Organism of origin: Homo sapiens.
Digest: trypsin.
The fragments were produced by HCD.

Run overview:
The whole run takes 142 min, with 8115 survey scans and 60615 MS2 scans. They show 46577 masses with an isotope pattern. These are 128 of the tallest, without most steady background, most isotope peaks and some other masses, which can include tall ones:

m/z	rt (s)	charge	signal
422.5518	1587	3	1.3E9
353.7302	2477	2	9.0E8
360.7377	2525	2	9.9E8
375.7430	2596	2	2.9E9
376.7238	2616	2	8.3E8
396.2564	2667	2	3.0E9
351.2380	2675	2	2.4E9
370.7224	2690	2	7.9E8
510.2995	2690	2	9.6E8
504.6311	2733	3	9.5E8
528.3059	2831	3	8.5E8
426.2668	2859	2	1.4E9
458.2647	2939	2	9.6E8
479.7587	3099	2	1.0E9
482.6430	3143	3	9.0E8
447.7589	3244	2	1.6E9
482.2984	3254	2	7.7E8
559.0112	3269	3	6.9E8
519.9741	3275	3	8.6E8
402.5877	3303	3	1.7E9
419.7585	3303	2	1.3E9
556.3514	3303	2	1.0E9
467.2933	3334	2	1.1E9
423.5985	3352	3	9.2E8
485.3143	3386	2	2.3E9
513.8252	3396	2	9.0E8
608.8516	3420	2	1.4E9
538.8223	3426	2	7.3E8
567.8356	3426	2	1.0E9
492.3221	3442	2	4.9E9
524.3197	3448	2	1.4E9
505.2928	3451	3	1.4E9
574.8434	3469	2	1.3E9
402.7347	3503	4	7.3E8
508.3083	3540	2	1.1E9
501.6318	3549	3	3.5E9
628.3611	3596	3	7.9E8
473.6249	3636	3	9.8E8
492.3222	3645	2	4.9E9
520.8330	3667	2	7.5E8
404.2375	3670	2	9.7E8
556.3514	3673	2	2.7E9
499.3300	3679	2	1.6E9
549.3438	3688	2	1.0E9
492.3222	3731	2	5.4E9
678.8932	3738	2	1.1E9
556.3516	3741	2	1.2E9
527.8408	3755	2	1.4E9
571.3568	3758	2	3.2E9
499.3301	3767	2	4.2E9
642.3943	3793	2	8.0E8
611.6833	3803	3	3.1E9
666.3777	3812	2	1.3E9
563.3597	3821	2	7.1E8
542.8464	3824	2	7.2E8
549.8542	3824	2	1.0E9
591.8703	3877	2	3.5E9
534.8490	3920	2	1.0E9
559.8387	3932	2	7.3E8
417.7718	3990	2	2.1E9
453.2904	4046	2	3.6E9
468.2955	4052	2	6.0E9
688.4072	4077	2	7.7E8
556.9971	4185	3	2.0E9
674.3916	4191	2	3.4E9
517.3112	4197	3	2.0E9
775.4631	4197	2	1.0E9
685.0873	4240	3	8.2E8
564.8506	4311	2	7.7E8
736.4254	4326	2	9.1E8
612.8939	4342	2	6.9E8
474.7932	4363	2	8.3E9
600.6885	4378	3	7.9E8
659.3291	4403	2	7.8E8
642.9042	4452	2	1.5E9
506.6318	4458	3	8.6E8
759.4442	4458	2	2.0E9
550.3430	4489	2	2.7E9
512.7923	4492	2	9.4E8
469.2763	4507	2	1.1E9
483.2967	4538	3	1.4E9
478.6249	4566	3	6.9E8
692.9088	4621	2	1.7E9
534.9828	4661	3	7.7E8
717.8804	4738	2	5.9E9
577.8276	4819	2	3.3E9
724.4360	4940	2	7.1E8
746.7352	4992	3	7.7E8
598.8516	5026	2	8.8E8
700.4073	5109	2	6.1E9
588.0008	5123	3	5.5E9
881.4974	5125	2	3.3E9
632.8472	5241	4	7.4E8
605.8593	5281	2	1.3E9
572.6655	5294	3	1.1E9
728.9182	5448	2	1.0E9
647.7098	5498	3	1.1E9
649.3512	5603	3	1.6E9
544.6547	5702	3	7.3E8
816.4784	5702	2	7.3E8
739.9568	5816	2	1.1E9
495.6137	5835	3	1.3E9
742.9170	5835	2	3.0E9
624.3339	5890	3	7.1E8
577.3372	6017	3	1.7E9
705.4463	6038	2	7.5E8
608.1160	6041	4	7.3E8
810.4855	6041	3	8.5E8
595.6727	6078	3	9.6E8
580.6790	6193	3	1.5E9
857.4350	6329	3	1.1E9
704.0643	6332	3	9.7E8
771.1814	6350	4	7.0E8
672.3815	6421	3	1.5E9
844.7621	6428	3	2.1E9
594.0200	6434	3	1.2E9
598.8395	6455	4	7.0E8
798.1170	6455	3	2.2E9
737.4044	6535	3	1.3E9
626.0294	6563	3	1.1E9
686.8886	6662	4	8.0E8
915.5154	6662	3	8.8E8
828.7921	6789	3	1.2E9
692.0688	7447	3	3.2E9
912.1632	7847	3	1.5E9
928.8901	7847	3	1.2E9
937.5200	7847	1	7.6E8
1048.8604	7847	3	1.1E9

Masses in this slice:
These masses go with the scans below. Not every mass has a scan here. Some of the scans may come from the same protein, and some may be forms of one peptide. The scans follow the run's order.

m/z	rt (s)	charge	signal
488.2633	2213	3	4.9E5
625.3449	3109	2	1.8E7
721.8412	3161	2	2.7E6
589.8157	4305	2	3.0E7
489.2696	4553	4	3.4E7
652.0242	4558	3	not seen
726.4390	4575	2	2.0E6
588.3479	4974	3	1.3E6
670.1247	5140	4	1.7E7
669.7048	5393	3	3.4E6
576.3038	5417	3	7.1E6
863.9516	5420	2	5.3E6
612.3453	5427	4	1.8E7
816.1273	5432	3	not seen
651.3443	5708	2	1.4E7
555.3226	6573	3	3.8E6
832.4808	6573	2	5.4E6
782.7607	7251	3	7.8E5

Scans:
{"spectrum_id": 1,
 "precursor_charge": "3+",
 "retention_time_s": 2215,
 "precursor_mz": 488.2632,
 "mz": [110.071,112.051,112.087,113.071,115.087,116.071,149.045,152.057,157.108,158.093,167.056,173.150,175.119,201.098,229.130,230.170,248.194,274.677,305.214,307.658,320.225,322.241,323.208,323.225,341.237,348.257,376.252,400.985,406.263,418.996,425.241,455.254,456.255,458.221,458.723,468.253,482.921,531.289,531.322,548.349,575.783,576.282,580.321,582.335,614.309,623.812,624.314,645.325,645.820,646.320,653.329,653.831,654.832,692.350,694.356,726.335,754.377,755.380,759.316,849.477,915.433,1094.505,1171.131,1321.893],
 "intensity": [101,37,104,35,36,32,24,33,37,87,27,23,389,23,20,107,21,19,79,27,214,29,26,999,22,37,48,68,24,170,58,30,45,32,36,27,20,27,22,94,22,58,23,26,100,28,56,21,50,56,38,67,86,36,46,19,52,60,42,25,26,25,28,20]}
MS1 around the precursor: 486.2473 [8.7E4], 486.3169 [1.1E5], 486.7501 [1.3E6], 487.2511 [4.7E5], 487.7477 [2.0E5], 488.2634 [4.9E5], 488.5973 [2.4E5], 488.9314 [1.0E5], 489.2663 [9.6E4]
Rank 1: unknown

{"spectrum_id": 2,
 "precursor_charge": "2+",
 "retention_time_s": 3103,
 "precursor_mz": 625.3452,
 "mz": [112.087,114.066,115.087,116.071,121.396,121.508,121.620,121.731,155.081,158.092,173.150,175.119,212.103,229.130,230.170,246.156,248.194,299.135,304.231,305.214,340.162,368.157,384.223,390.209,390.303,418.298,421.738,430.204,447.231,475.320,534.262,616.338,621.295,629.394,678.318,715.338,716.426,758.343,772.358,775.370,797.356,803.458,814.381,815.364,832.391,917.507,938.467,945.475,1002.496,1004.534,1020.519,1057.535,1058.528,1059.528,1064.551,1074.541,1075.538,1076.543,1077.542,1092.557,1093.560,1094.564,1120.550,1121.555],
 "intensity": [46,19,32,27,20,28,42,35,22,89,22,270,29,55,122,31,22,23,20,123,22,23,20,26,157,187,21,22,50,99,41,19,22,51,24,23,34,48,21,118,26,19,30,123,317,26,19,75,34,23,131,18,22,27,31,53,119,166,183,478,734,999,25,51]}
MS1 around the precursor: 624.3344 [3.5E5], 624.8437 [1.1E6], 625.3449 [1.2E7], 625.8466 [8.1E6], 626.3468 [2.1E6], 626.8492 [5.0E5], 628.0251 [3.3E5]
Rank 1: (tmtpro)-LGPGSSGGSAR (confidence 99%)
From: Transmembrane protein 11, mitochondrial (TMEM11, P17152)
Ions assigned:
  112.087 imm R-NH3
  158.092 y1-NH3+
  175.119 y1+
  212.103 int. GPG
  229.130 y2-NH3+
  246.156 y2+
  299.135 int. GPGS
  305.214 whole tag
  390.209 y4+
  390.303 a1+
  418.298 b1+
  430.204 y5-NH3+
  447.231 y5+
  475.320 b2+
  534.262 y6+
  616.338 p-H2O++
  621.295 y7+
  629.394 b4+
  678.318 y8+
  716.426 b5+
  758.343 y9-NH3+
  775.370 y9+
  803.458 b6+
  814.381 y10-H2O+
  815.364 y10-NH3+
  832.391 y10+
  917.507 b8+
  1004.534 b9+

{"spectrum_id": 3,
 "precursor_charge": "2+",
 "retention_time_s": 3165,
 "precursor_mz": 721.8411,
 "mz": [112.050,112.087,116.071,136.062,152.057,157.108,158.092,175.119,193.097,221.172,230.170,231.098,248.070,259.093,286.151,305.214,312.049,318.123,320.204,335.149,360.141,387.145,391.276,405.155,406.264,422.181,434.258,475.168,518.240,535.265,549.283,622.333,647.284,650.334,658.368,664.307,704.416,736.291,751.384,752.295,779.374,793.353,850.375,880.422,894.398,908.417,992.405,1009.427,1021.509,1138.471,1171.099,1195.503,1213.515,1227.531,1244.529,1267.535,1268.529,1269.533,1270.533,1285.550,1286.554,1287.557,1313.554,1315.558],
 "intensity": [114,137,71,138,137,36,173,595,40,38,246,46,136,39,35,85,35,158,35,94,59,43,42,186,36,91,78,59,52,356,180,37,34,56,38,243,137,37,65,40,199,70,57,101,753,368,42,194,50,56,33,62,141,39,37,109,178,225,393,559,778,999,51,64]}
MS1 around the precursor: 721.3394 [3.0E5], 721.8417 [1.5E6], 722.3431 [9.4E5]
Rank 1: (tmtpro)-EDTEEISC(cam)R (confidence 99%)
From: B-cell lymphoma/leukemia 10 (BCL10, O95999)
Ions assigned:
  112.087 imm R-NH3
  157.108 y1-H2O+
  158.092 y1-NH3+
  175.119 y1+
  231.098 int. TE
  248.070 int. SC(cam)
  259.093 int. EE
  305.214 whole tag
  318.123 y2-NH3+
  335.149 y2+
  360.141 int. TEE
  405.155 y3-NH3+
  406.264 a1+
  422.181 y3+
  434.258 b1+
  475.168 int. DTEE
  518.240 y4-NH3+
  535.265 y4+
  549.283 b2+
  622.333 a3+
  647.284 y5-NH3+
  650.334 b3+
  664.307 y5+
  751.384 a4+
  779.374 b4+
  793.353 y6+
  880.422 a5+
  894.398 y7+
  908.417 b5+
  992.405 y8-NH3+
  1009.427 y8+
  1021.509 b6+

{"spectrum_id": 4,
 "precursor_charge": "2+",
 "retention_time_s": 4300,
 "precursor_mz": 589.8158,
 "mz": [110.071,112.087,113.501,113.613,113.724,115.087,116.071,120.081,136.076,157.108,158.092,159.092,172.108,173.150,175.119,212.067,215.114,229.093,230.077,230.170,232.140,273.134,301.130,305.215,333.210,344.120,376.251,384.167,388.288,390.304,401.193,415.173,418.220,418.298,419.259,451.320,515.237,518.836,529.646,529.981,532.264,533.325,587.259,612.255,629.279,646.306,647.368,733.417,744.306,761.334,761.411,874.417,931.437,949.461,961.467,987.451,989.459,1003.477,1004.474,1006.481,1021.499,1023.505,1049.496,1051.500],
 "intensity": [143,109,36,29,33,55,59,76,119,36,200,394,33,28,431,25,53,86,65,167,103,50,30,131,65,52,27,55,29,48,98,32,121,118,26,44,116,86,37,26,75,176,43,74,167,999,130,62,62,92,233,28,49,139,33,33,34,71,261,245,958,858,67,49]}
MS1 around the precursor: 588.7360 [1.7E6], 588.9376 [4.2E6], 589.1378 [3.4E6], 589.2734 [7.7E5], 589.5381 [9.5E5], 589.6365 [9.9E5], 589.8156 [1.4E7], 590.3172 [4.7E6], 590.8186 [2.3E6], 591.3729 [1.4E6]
Rank 1: (tmtpro)-LDNNWGR (confidence 99%)
From: Galectin-3 (LGALS3, P17931)
Ions assigned:
  112.087 imm R-NH3
  157.108 y1-H2O+
  158.092 y1-NH3+
  159.092 imm W
  175.119 y1+
  215.114 y2-NH3+
  229.093 int. NN
  230.077 int. DN
  232.140 y2+
  273.134 int. NW-CO
  301.130 int. NW
  305.215 whole tag
  344.120 int. DNN
  390.304 a1+
  401.193 y3-NH3+
  415.173 int. NNW
  418.220 y3+
  418.298 b1+
  515.237 y4-NH3+
  532.264 y4+
  533.325 b2+
  629.279 y5-NH3+
  646.306 y5+
  647.368 b3+
  733.417 a4+
  744.306 y6-NH3+
  761.334 y6+
  761.411 b4+

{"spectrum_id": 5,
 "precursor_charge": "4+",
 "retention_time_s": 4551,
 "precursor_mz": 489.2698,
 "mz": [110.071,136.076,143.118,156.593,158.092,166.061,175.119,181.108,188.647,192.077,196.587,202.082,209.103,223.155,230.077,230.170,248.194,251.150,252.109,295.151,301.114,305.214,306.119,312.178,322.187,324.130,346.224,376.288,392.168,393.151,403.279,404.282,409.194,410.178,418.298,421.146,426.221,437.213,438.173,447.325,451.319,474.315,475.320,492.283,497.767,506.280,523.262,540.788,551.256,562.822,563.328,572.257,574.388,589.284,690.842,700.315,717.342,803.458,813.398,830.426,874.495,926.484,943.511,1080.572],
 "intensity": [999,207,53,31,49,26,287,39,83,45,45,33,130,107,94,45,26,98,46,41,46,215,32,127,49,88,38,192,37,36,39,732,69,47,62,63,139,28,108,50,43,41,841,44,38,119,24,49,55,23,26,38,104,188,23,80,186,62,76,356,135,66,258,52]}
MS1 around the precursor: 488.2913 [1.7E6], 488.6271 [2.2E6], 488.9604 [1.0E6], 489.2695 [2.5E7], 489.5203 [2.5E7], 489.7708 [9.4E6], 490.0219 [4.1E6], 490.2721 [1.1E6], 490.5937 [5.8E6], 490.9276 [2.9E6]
Rank 1: (tmtpro)-VAVNDAHLLQYNHR (confidence 99%)
From: Galectin-3 (LGALS3, P17931)
Ions assigned:
  110.071 imm H
  136.076 imm Y
  156.593 y2++
  158.092 y1-NH3+
  175.119 y1+
  181.108 int. AH-CO
  202.082 int. ND-CO
  209.103 int. AH
  223.155 int. HL-CO
  230.077 int. ND
  251.150 int. HL
  252.109 int. NH
  301.114 int. NDA
  305.214 whole tag
  312.178 y2+
  322.187 int. AHL
  324.130 int. DAH
  376.288 a1+
  404.282 b1+
  409.194 y3-NH3+
  426.221 y3+
  437.213 int. DAHL
  438.173 int. NDAH
  447.325 a2+
  475.320 b2+
  497.767 b7-NH3++
  506.280 b7++
  540.788 y8++
  562.822 b8++
  563.328 b8++ isotope
  572.257 y4-NH3+
  574.388 b3+
  589.284 y4+
  690.842 y11++
  700.315 y5-NH3+
  717.342 y5+
  803.458 b5+
  813.398 y6-NH3+
  830.426 y6+
  874.495 b6+
  926.484 y7-NH3+
  943.511 y7+
  1080.572 y8+

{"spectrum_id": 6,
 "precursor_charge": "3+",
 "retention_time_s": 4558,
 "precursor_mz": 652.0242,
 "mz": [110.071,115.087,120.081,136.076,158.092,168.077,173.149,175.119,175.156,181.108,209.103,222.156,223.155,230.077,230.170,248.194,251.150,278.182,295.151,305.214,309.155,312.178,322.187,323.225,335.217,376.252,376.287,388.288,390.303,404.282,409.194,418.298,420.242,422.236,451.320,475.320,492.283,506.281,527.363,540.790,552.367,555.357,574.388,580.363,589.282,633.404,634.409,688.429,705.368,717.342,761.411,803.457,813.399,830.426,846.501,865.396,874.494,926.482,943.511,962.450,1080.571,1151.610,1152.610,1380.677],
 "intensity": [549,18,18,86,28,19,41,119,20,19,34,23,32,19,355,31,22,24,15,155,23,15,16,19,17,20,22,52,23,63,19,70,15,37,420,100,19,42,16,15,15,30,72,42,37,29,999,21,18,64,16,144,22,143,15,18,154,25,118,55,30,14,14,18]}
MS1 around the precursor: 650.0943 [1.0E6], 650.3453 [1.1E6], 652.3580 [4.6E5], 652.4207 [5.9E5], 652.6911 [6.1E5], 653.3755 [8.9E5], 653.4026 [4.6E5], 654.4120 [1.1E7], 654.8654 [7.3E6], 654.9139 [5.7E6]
Same neutral mass as scan 5, in a different charge state and at about the same time. Shared peaks include that scan's y1+, y2+, y4+, y5+, y6+, y7+, y8+ and y8++.
Rank 1: (tmtpro)-VAVNDAHLLQYNHR (confidence 99%)
From: Galectin-3 (LGALS3, P17931)
Ions assigned:
  110.071 imm H
  136.076 imm Y
  158.092 y1-NH3+
  175.119 y1+
  181.108 int. AH-CO
  209.103 int. AH
  223.155 int. HL-CO
  230.077 int. ND
  251.150 int. HL
  305.214 whole tag
  312.178 y2+
  322.187 int. AHL
  376.287 a1+
  404.282 b1+
  409.194 y3-NH3+
  475.320 b2+
  506.281 b7++
  540.790 y8++
  574.388 b3+
  589.282 y4+
  688.429 b4+
  717.342 y5+
  803.457 b5+
  813.399 y6-NH3+
  830.426 y6+
  846.501 a6+
  874.494 b6+
  926.482 y7-NH3+
  943.511 y7+
  1080.571 y8+
  1151.610 y9+
  1152.610 y9+ isotope
  1380.677 y11+

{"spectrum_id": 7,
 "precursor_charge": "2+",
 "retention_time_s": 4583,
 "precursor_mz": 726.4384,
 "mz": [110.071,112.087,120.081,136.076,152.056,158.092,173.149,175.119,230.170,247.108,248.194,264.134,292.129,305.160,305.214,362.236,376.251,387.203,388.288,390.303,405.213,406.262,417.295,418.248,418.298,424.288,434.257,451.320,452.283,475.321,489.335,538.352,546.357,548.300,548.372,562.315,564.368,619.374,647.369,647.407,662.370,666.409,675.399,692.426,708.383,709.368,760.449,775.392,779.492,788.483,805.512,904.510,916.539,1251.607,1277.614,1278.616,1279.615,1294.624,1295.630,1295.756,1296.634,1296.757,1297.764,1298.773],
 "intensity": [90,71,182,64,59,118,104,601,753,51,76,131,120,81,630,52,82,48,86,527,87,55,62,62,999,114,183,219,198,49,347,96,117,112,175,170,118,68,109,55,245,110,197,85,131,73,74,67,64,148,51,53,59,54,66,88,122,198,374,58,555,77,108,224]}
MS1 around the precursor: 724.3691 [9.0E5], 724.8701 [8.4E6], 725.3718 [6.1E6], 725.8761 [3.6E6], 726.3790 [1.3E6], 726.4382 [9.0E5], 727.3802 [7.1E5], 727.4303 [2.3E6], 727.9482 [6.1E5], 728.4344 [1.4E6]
Rank 1: (tmtpro)-ENVLGSPK(tmtpro) (confidence 90%)
From: CMP-sialic acid transporter (SLC35A1, P78382)
Ions assigned:
  305.214 whole tag
  406.262 a1+
  434.257 b1+
  451.320 y1+
  548.300 b2+
  548.372 y2+
  619.374 a3+
  647.369 b3+
  675.399 y4-NH3+
  692.426 y4+
  760.449 b4+
  788.483 y5-NH3+
  805.512 y5+
  904.510 b6+

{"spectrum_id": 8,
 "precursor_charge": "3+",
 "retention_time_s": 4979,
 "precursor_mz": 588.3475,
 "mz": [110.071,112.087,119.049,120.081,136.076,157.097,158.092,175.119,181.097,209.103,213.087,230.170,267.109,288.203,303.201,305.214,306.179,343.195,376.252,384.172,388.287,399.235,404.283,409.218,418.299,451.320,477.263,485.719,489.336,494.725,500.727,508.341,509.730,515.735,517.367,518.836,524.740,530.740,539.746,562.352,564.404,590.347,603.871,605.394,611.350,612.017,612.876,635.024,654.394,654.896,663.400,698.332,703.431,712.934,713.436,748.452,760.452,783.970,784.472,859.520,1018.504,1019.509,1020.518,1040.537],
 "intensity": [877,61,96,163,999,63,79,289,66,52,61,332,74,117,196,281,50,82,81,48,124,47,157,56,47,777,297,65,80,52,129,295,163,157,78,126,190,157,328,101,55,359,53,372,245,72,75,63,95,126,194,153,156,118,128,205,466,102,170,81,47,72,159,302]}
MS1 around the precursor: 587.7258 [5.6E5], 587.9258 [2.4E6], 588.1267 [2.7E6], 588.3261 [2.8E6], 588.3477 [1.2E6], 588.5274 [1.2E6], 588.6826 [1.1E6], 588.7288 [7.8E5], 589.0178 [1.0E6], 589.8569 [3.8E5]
Rank 1: (tmtpro)-GDIIGVQGNPGK(tmtpro) (confidence 99%)
From: Lysine--tRNA ligase (KARS1, Q15046)
Ions assigned:
  303.201 y3++
  305.214 whole tag
  451.320 y1+
  477.263 b2+
  508.341 y2+
  562.352 a3+
  590.347 b3+
  605.394 y3+
  703.431 b4+
  760.452 b5+
  859.520 b6+

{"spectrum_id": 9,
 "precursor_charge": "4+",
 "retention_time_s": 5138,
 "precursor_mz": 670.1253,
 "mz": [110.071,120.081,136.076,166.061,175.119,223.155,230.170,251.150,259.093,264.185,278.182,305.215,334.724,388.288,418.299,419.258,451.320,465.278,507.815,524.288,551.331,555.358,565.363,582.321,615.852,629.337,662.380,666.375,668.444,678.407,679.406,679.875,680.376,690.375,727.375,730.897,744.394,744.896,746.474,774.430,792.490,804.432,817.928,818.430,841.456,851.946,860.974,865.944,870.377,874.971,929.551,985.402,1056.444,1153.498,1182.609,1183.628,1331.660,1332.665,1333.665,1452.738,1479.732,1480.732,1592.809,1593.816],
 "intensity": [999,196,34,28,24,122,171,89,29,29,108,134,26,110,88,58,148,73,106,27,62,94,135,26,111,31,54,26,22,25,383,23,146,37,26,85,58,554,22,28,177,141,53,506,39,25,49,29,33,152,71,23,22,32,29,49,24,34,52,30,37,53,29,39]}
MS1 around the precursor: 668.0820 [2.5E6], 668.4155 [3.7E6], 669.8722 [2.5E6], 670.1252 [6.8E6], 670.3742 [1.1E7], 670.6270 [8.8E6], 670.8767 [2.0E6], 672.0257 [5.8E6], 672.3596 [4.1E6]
Rank 1: (tmtpro)-NYK(tmtpro)SEEEFIHINNK(tmtpro) (confidence 99%)
From: Lysine--tRNA ligase (KARS1, Q15046)
Ions assigned:
  110.071 imm H
  120.081 imm F
  136.076 imm Y
  223.155 int. IH-CO
  251.150 int. IH
  259.093 int. EE
  305.215 whole tag
  419.258 b1+
  451.320 y1+
  465.278 y5++
  507.815 b3++
  551.331 b4++
  565.363 y2+
  582.321 b2+
  615.852 b5++
  629.337 b10+++
  662.380 y3-NH3+
  679.406 y3+
  680.376 b6++
  744.896 b7++
  792.490 y4+
  818.430 b8++
  874.971 b9++
  929.551 y5+
Probably co-isolated: (tmtpro)-LHLVSPADSGEYVC(cam)R, 3+, precursor 669.68. Ions: y1+ 175.119, b2+ 555.358, b3+ 668.444, y7+ 870.377, y8+ 985.402, y9+ 1056.444, y10+ 1153.498

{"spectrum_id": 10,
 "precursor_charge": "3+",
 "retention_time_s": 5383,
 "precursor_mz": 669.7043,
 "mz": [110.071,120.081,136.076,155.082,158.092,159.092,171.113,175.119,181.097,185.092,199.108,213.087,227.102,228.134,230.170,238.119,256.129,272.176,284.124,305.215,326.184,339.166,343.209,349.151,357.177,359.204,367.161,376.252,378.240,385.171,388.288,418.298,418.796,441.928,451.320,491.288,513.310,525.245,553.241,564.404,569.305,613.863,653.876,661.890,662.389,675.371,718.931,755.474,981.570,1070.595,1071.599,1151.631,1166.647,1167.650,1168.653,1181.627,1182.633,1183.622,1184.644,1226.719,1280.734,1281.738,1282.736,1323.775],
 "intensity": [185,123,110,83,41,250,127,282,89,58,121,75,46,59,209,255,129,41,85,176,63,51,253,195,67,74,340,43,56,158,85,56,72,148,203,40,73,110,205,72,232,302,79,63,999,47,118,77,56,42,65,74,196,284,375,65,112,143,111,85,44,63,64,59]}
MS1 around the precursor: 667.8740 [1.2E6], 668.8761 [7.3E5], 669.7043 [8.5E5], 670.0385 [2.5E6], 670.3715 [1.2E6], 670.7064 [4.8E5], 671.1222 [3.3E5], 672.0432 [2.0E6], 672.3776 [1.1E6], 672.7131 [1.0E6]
Rank 1: (ac)-SGPTWLPPK(tmtpro)QPEPAR (confidence 99%)
From: Thyroid receptor-interacting protein 6 (TRIP6, Q15654)
Ions assigned:
  155.082 int. GP
  158.092 y1-NH3+
  159.092 imm W
  171.113 int. PT-CO
  175.119 y1+
  181.097 int. PT-H2O
  199.108 int. PT
  227.102 int. PE
  256.129 a3+
  284.124 b3+
  305.215 whole tag
  326.184 y3-NH3+
  343.209 y3+
  357.177 a4+
  367.161 b4-H2O+
  385.171 b4+
  553.241 b5-H2O+
  569.305 y5+
  613.863 y8++
  653.876 y9-NH3++
  662.389 y9++
  718.931 y10++
  755.474 int. PPK(tmtpro)Q
  981.570 int. PPK(tmtpro)QPE
  1226.719 y8+
  1323.775 y9+

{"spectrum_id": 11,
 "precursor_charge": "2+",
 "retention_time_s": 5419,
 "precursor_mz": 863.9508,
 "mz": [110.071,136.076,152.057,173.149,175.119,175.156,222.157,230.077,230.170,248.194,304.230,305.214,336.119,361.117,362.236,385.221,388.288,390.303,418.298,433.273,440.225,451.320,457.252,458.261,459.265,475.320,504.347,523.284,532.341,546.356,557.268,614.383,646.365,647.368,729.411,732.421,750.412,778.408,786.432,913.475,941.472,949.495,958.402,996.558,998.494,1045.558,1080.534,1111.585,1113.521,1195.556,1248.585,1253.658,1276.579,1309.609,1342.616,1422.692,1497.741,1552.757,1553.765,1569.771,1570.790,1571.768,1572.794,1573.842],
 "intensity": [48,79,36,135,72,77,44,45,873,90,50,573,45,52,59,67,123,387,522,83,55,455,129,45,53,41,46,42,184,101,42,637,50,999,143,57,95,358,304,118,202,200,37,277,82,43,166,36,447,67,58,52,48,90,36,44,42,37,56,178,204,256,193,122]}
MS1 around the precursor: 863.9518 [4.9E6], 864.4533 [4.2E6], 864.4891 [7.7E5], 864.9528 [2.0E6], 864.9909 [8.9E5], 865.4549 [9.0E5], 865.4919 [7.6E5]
Rank 1: (tmtpro)-LNDMYGDYK(tmtpro) (confidence 99%)
From: Monocarboxylate transporter 1 (SLC16A1, P53985)
Ions assigned:
  136.076 imm Y
  230.077 int. ND
  305.214 whole tag
  336.119 int. YGD
  361.117 int. NDM
  390.303 a1+
  418.298 b1+
  451.320 y1+
  504.347 a2+
  532.341 b2+
  614.383 y2+
  647.368 b3+
  729.411 y3+
  750.412 a4+
  778.408 b4+
  786.432 y4+
  913.475 a5+
  941.472 b5+
  949.495 y5+
  998.494 b6+
  1080.534 y6+
  1113.521 b7+
  1195.556 y7+
  1248.585 a8+
  1276.579 b8+
  1309.609 y8+
Probably co-isolated: (tmtpro)-GIAADGANALLPANR, 2+, precursor 864.49. Ions: y1+ 175.119, y4+ 457.252, b2+ 475.320, b3+ 546.356, b5+ 732.421, y10+ 996.558, b9+ 1045.558, y11+ 1111.585, y13+ 1253.658

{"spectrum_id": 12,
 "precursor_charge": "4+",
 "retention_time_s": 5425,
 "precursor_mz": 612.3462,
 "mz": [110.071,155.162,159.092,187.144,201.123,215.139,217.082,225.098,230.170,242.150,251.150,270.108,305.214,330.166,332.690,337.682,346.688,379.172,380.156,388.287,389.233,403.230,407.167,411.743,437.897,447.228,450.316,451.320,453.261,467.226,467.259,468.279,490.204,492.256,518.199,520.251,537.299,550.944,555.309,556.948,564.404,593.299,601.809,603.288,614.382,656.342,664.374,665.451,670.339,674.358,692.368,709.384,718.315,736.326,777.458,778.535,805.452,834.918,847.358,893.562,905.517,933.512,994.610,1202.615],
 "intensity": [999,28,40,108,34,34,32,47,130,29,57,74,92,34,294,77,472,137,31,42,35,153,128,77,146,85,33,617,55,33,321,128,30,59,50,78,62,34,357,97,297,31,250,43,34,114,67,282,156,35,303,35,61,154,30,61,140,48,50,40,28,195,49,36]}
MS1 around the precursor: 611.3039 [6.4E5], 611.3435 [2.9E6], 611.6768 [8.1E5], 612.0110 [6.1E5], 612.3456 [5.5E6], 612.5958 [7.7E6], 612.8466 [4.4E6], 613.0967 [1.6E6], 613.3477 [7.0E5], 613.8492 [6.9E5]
Rank 1: (tmtpro)-YSHLQPGDHLTDITLK(tmtpro) (confidence 99%)
From: Lysine--tRNA ligase (KARS1, Q15046)
Ions assigned:
  110.071 imm H
  187.144 int. LT-CO
  215.139 int. LT
  217.082 int. TD
  225.098 int. SH
  242.150 int. LQ
  251.150 int. HL
  270.108 int. PGD
  305.214 whole tag
  330.166 int. LTD
  337.682 b3-H2O++
  346.688 b3++
  403.230 b4++
  407.167 int. PGDH
  447.228 b9+++
  451.320 y1+
  467.226 int. DHLT
  467.259 b5++
  468.279 b1+
  520.251 int. PGDHL
  537.299 b2-H2O+
  555.309 b2+
  556.948 b12+++
  564.404 y2+
  593.299 b8-NH3++
  601.809 b8++
  664.374 a3+
  665.451 y3+
  670.339 b9++
  674.358 b3-H2O+
  692.368 b3+
  777.458 a4+
  778.535 y4+
  805.452 b4+
  834.918 b12++
  893.562 y5+
  905.517 a5+
  933.512 b5+
  994.610 y6+
  1202.615 b8+

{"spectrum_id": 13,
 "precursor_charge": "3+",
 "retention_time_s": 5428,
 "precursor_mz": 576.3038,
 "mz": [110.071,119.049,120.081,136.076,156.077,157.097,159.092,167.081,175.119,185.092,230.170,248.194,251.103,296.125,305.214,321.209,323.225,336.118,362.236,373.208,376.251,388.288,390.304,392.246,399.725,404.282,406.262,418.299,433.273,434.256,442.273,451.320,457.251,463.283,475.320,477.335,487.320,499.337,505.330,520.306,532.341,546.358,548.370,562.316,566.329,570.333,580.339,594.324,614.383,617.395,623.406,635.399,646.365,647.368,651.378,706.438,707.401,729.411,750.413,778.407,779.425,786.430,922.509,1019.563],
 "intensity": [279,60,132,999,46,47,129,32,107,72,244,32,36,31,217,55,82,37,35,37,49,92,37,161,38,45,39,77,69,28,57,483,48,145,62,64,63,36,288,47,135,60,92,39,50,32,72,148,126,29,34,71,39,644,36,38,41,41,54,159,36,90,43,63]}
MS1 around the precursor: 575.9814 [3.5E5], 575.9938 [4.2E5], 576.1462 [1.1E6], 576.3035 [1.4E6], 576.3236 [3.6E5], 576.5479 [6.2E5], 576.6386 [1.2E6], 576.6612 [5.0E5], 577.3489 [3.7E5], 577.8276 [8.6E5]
Same neutral mass as scan 11, at another charge and at about the same time. The peaks in common include that scan's b1+, b2+, b3+, b4+, y1+, y2+, y3+ and y4+.
Rank 1: (tmtpro)-LNDMYGDYK(tmtpro) (confidence 99%)
From: Monocarboxylate transporter 1 (SLC16A1, P53985)
Ions assigned:
  136.076 imm Y
  305.214 whole tag
  336.118 int. YGD
  390.304 a1+
  418.299 b1+
  451.320 y1+
  532.341 b2+
  614.383 y2+
  647.368 b3+
  729.411 y3+
  750.413 a4+
  778.407 b4+
  786.430 y4+
Probably co-isolated: (tmtpro)-GTMIPSEAPLLHR, 3+, precursor 575.99. Ions: y1+ 175.119, b2+ 463.283, b3+ 594.324, y5+ 635.399, y6+ 706.438, y8+ 922.509, y9+ 1019.563

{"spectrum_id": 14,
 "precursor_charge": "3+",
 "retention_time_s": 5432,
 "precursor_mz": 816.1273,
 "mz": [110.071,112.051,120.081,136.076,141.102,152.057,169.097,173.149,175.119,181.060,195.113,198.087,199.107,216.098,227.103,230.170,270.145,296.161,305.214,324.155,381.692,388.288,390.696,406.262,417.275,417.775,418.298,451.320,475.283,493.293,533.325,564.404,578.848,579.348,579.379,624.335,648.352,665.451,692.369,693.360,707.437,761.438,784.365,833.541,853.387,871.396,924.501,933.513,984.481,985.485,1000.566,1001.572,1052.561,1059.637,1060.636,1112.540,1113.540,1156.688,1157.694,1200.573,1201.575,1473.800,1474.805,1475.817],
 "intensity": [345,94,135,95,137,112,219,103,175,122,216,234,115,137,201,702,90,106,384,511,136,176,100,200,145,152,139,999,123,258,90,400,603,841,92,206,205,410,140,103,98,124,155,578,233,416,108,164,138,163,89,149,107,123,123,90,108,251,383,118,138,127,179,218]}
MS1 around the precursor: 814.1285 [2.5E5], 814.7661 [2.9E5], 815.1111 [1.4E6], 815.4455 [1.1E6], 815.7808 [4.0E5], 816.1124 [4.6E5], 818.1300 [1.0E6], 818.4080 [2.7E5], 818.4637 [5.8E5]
The same neutral mass as scan 12, at another charge and at about the same time. The peaks in common include scan 12's b3+, b5+, y1+, y2+ and y3+.
Rank 1: (tmtpro)-YSHLQPGDHLTDITLK(tmtpro) (confidence 90%)
From: Lysine--tRNA ligase (KARS1, Q15046)
Ions assigned:
  110.071 imm H
  136.076 imm Y
  305.214 whole tag
  451.320 y1+
  564.404 y2+
  665.451 y3+
  692.369 b3+
  933.513 b5+

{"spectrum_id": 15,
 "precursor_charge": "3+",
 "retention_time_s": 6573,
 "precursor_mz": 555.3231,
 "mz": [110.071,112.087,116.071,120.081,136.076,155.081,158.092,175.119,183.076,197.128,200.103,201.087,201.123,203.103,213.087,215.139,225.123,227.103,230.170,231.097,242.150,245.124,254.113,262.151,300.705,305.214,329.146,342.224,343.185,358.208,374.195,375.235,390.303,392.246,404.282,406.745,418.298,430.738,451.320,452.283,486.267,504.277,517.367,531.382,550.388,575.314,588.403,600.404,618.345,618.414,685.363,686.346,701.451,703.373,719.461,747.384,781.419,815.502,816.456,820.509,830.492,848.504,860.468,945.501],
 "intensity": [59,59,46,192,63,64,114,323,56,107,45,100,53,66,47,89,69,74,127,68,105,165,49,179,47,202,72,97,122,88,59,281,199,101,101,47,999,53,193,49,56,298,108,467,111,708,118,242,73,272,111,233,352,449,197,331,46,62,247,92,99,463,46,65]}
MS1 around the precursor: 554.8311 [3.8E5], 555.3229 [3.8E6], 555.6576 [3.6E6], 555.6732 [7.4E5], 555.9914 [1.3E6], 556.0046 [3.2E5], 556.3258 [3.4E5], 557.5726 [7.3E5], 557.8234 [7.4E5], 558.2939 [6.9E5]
Rank 1: (tmtpro)-LLSTELQAELSR (confidence 99%)
From: Protein canopy homolog 4 (CNPY4, Q8N129)
Ions assigned:
  112.087 imm R-NH3
  158.092 y1-NH3+
  175.119 y1+
  183.076 int. AE-H2O
  200.103 int. QA
  201.087 int. AE
  201.123 int. LS
  203.103 int. TE-CO
  213.087 int. TE-H2O
  231.097 int. TE
  242.150 int. LQ
  245.124 y2-NH3+
  262.151 y2+
  305.214 whole tag
  329.146 int. QAE
  343.185 y6-H2O++
  358.208 y3-NH3+
  375.235 y3+
  390.303 a1+
  418.298 b1+
  486.267 y4-H2O+
  504.277 y4+
  531.382 b2+
  575.314 y5+
  600.404 b3-H2O+
  618.414 b3+
  685.363 y6-H2O+
  686.346 y6-NH3+
  701.451 b4-H2O+
  703.373 y6+
  719.461 b4+
  816.456 y7+
  820.509 a5+
  830.492 b5-H2O+
  848.504 b5+
  945.501 y8+

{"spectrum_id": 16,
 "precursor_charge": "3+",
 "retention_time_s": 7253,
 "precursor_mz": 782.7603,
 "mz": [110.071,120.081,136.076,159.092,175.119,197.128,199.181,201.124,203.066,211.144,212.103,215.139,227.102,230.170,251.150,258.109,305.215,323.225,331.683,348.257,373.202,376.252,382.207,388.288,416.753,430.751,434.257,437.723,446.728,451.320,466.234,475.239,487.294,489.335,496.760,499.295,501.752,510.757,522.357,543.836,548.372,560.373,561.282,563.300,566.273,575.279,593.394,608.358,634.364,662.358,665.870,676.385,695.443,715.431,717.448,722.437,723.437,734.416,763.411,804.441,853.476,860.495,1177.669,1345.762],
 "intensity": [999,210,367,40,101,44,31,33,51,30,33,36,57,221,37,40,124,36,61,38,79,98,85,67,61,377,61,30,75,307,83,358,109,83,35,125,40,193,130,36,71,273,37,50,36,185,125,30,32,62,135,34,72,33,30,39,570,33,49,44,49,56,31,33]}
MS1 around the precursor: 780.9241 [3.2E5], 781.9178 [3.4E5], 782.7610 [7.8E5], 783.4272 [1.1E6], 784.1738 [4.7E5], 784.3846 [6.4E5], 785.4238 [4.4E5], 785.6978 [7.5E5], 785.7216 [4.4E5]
Rank 1: (tmtpro)-AIAYHLLEDYEMAAK(tmtpro) (confidence 98%)
From: N-alpha-acetyltransferase 15, NatA auxiliary subunit (NAA15, Q9BXJ9)
Ions assigned:
  110.071 imm H
  136.076 imm Y
  251.150 int. HL
  305.215 whole tag
  348.257 a1+
  376.252 b1+
  430.751 b5++
  451.320 y1+
  487.294 b6++
  489.335 b2+
  522.357 y2+
  543.836 b7++
  560.373 b3+
  593.394 y3+
  608.358 b8++
  665.870 b9++
  695.443 a4+
  723.437 b4+
  853.476 y5+
  860.495 b5+

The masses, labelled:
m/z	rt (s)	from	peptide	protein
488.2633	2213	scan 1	unassigned	-
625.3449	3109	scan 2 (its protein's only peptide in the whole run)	(tmtpro)-LGPGSSGGSAR	TMEM11 (rests on one peptide)
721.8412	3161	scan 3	(tmtpro)-EDTEEISC(cam)R	BCL10
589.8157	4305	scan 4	(tmtpro)-LDNNWGR	LGALS3
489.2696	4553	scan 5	(tmtpro)-VAVNDAHLLQYNHR	LGALS3
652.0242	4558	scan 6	(tmtpro)-VAVNDAHLLQYNHR	LGALS3
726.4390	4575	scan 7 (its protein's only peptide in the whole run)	(tmtpro)-ENVLGSPK(tmtpro)	SLC35A1 (rests on one peptide)
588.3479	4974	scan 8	(tmtpro)-GDIIGVQGNPGK(tmtpro)	KARS1
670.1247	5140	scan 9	(tmtpro)-NYK(tmtpro)SEEEFIHINNK(tmtpro)	KARS1
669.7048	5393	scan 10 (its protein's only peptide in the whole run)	(ac)-SGPTWLPPK(tmtpro)QPEPAR	TRIP6 (rests on one peptide)
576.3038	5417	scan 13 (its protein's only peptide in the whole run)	(tmtpro)-LNDMYGDYK(tmtpro)	SLC16A1 (rests on one peptide)
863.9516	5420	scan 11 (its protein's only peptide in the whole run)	(tmtpro)-LNDMYGDYK(tmtpro)	SLC16A1 (rests on one peptide)
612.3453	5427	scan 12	(tmtpro)-YSHLQPGDHLTDITLK(tmtpro)	KARS1
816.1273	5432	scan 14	(tmtpro)-YSHLQPGDHLTDITLK(tmtpro)	KARS1
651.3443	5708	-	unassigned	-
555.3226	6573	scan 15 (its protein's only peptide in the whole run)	(tmtpro)-LLSTELQAELSR	CNPY4 (rests on one peptide)
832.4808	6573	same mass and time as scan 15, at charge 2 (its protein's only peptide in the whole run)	(tmtpro)-LLSTELQAELSR	CNPY4 (rests on one peptide)
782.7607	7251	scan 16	(tmtpro)-AIAYHLLEDYEMAAK(tmtpro)	NAA15

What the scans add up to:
- Scans 4, 5 and 6: 2 peptides of Galectin-3 (LGALS3, P17931). These scans cover residues 177-183 and 211-224 of its 250 residues.
- Scans 8, 9, 12 and 14: 3 peptides of Lysine--tRNA ligase (KARS1, Q15046). These scans cover residues 112-127, 162-175 and 179-190 of its 597 residues.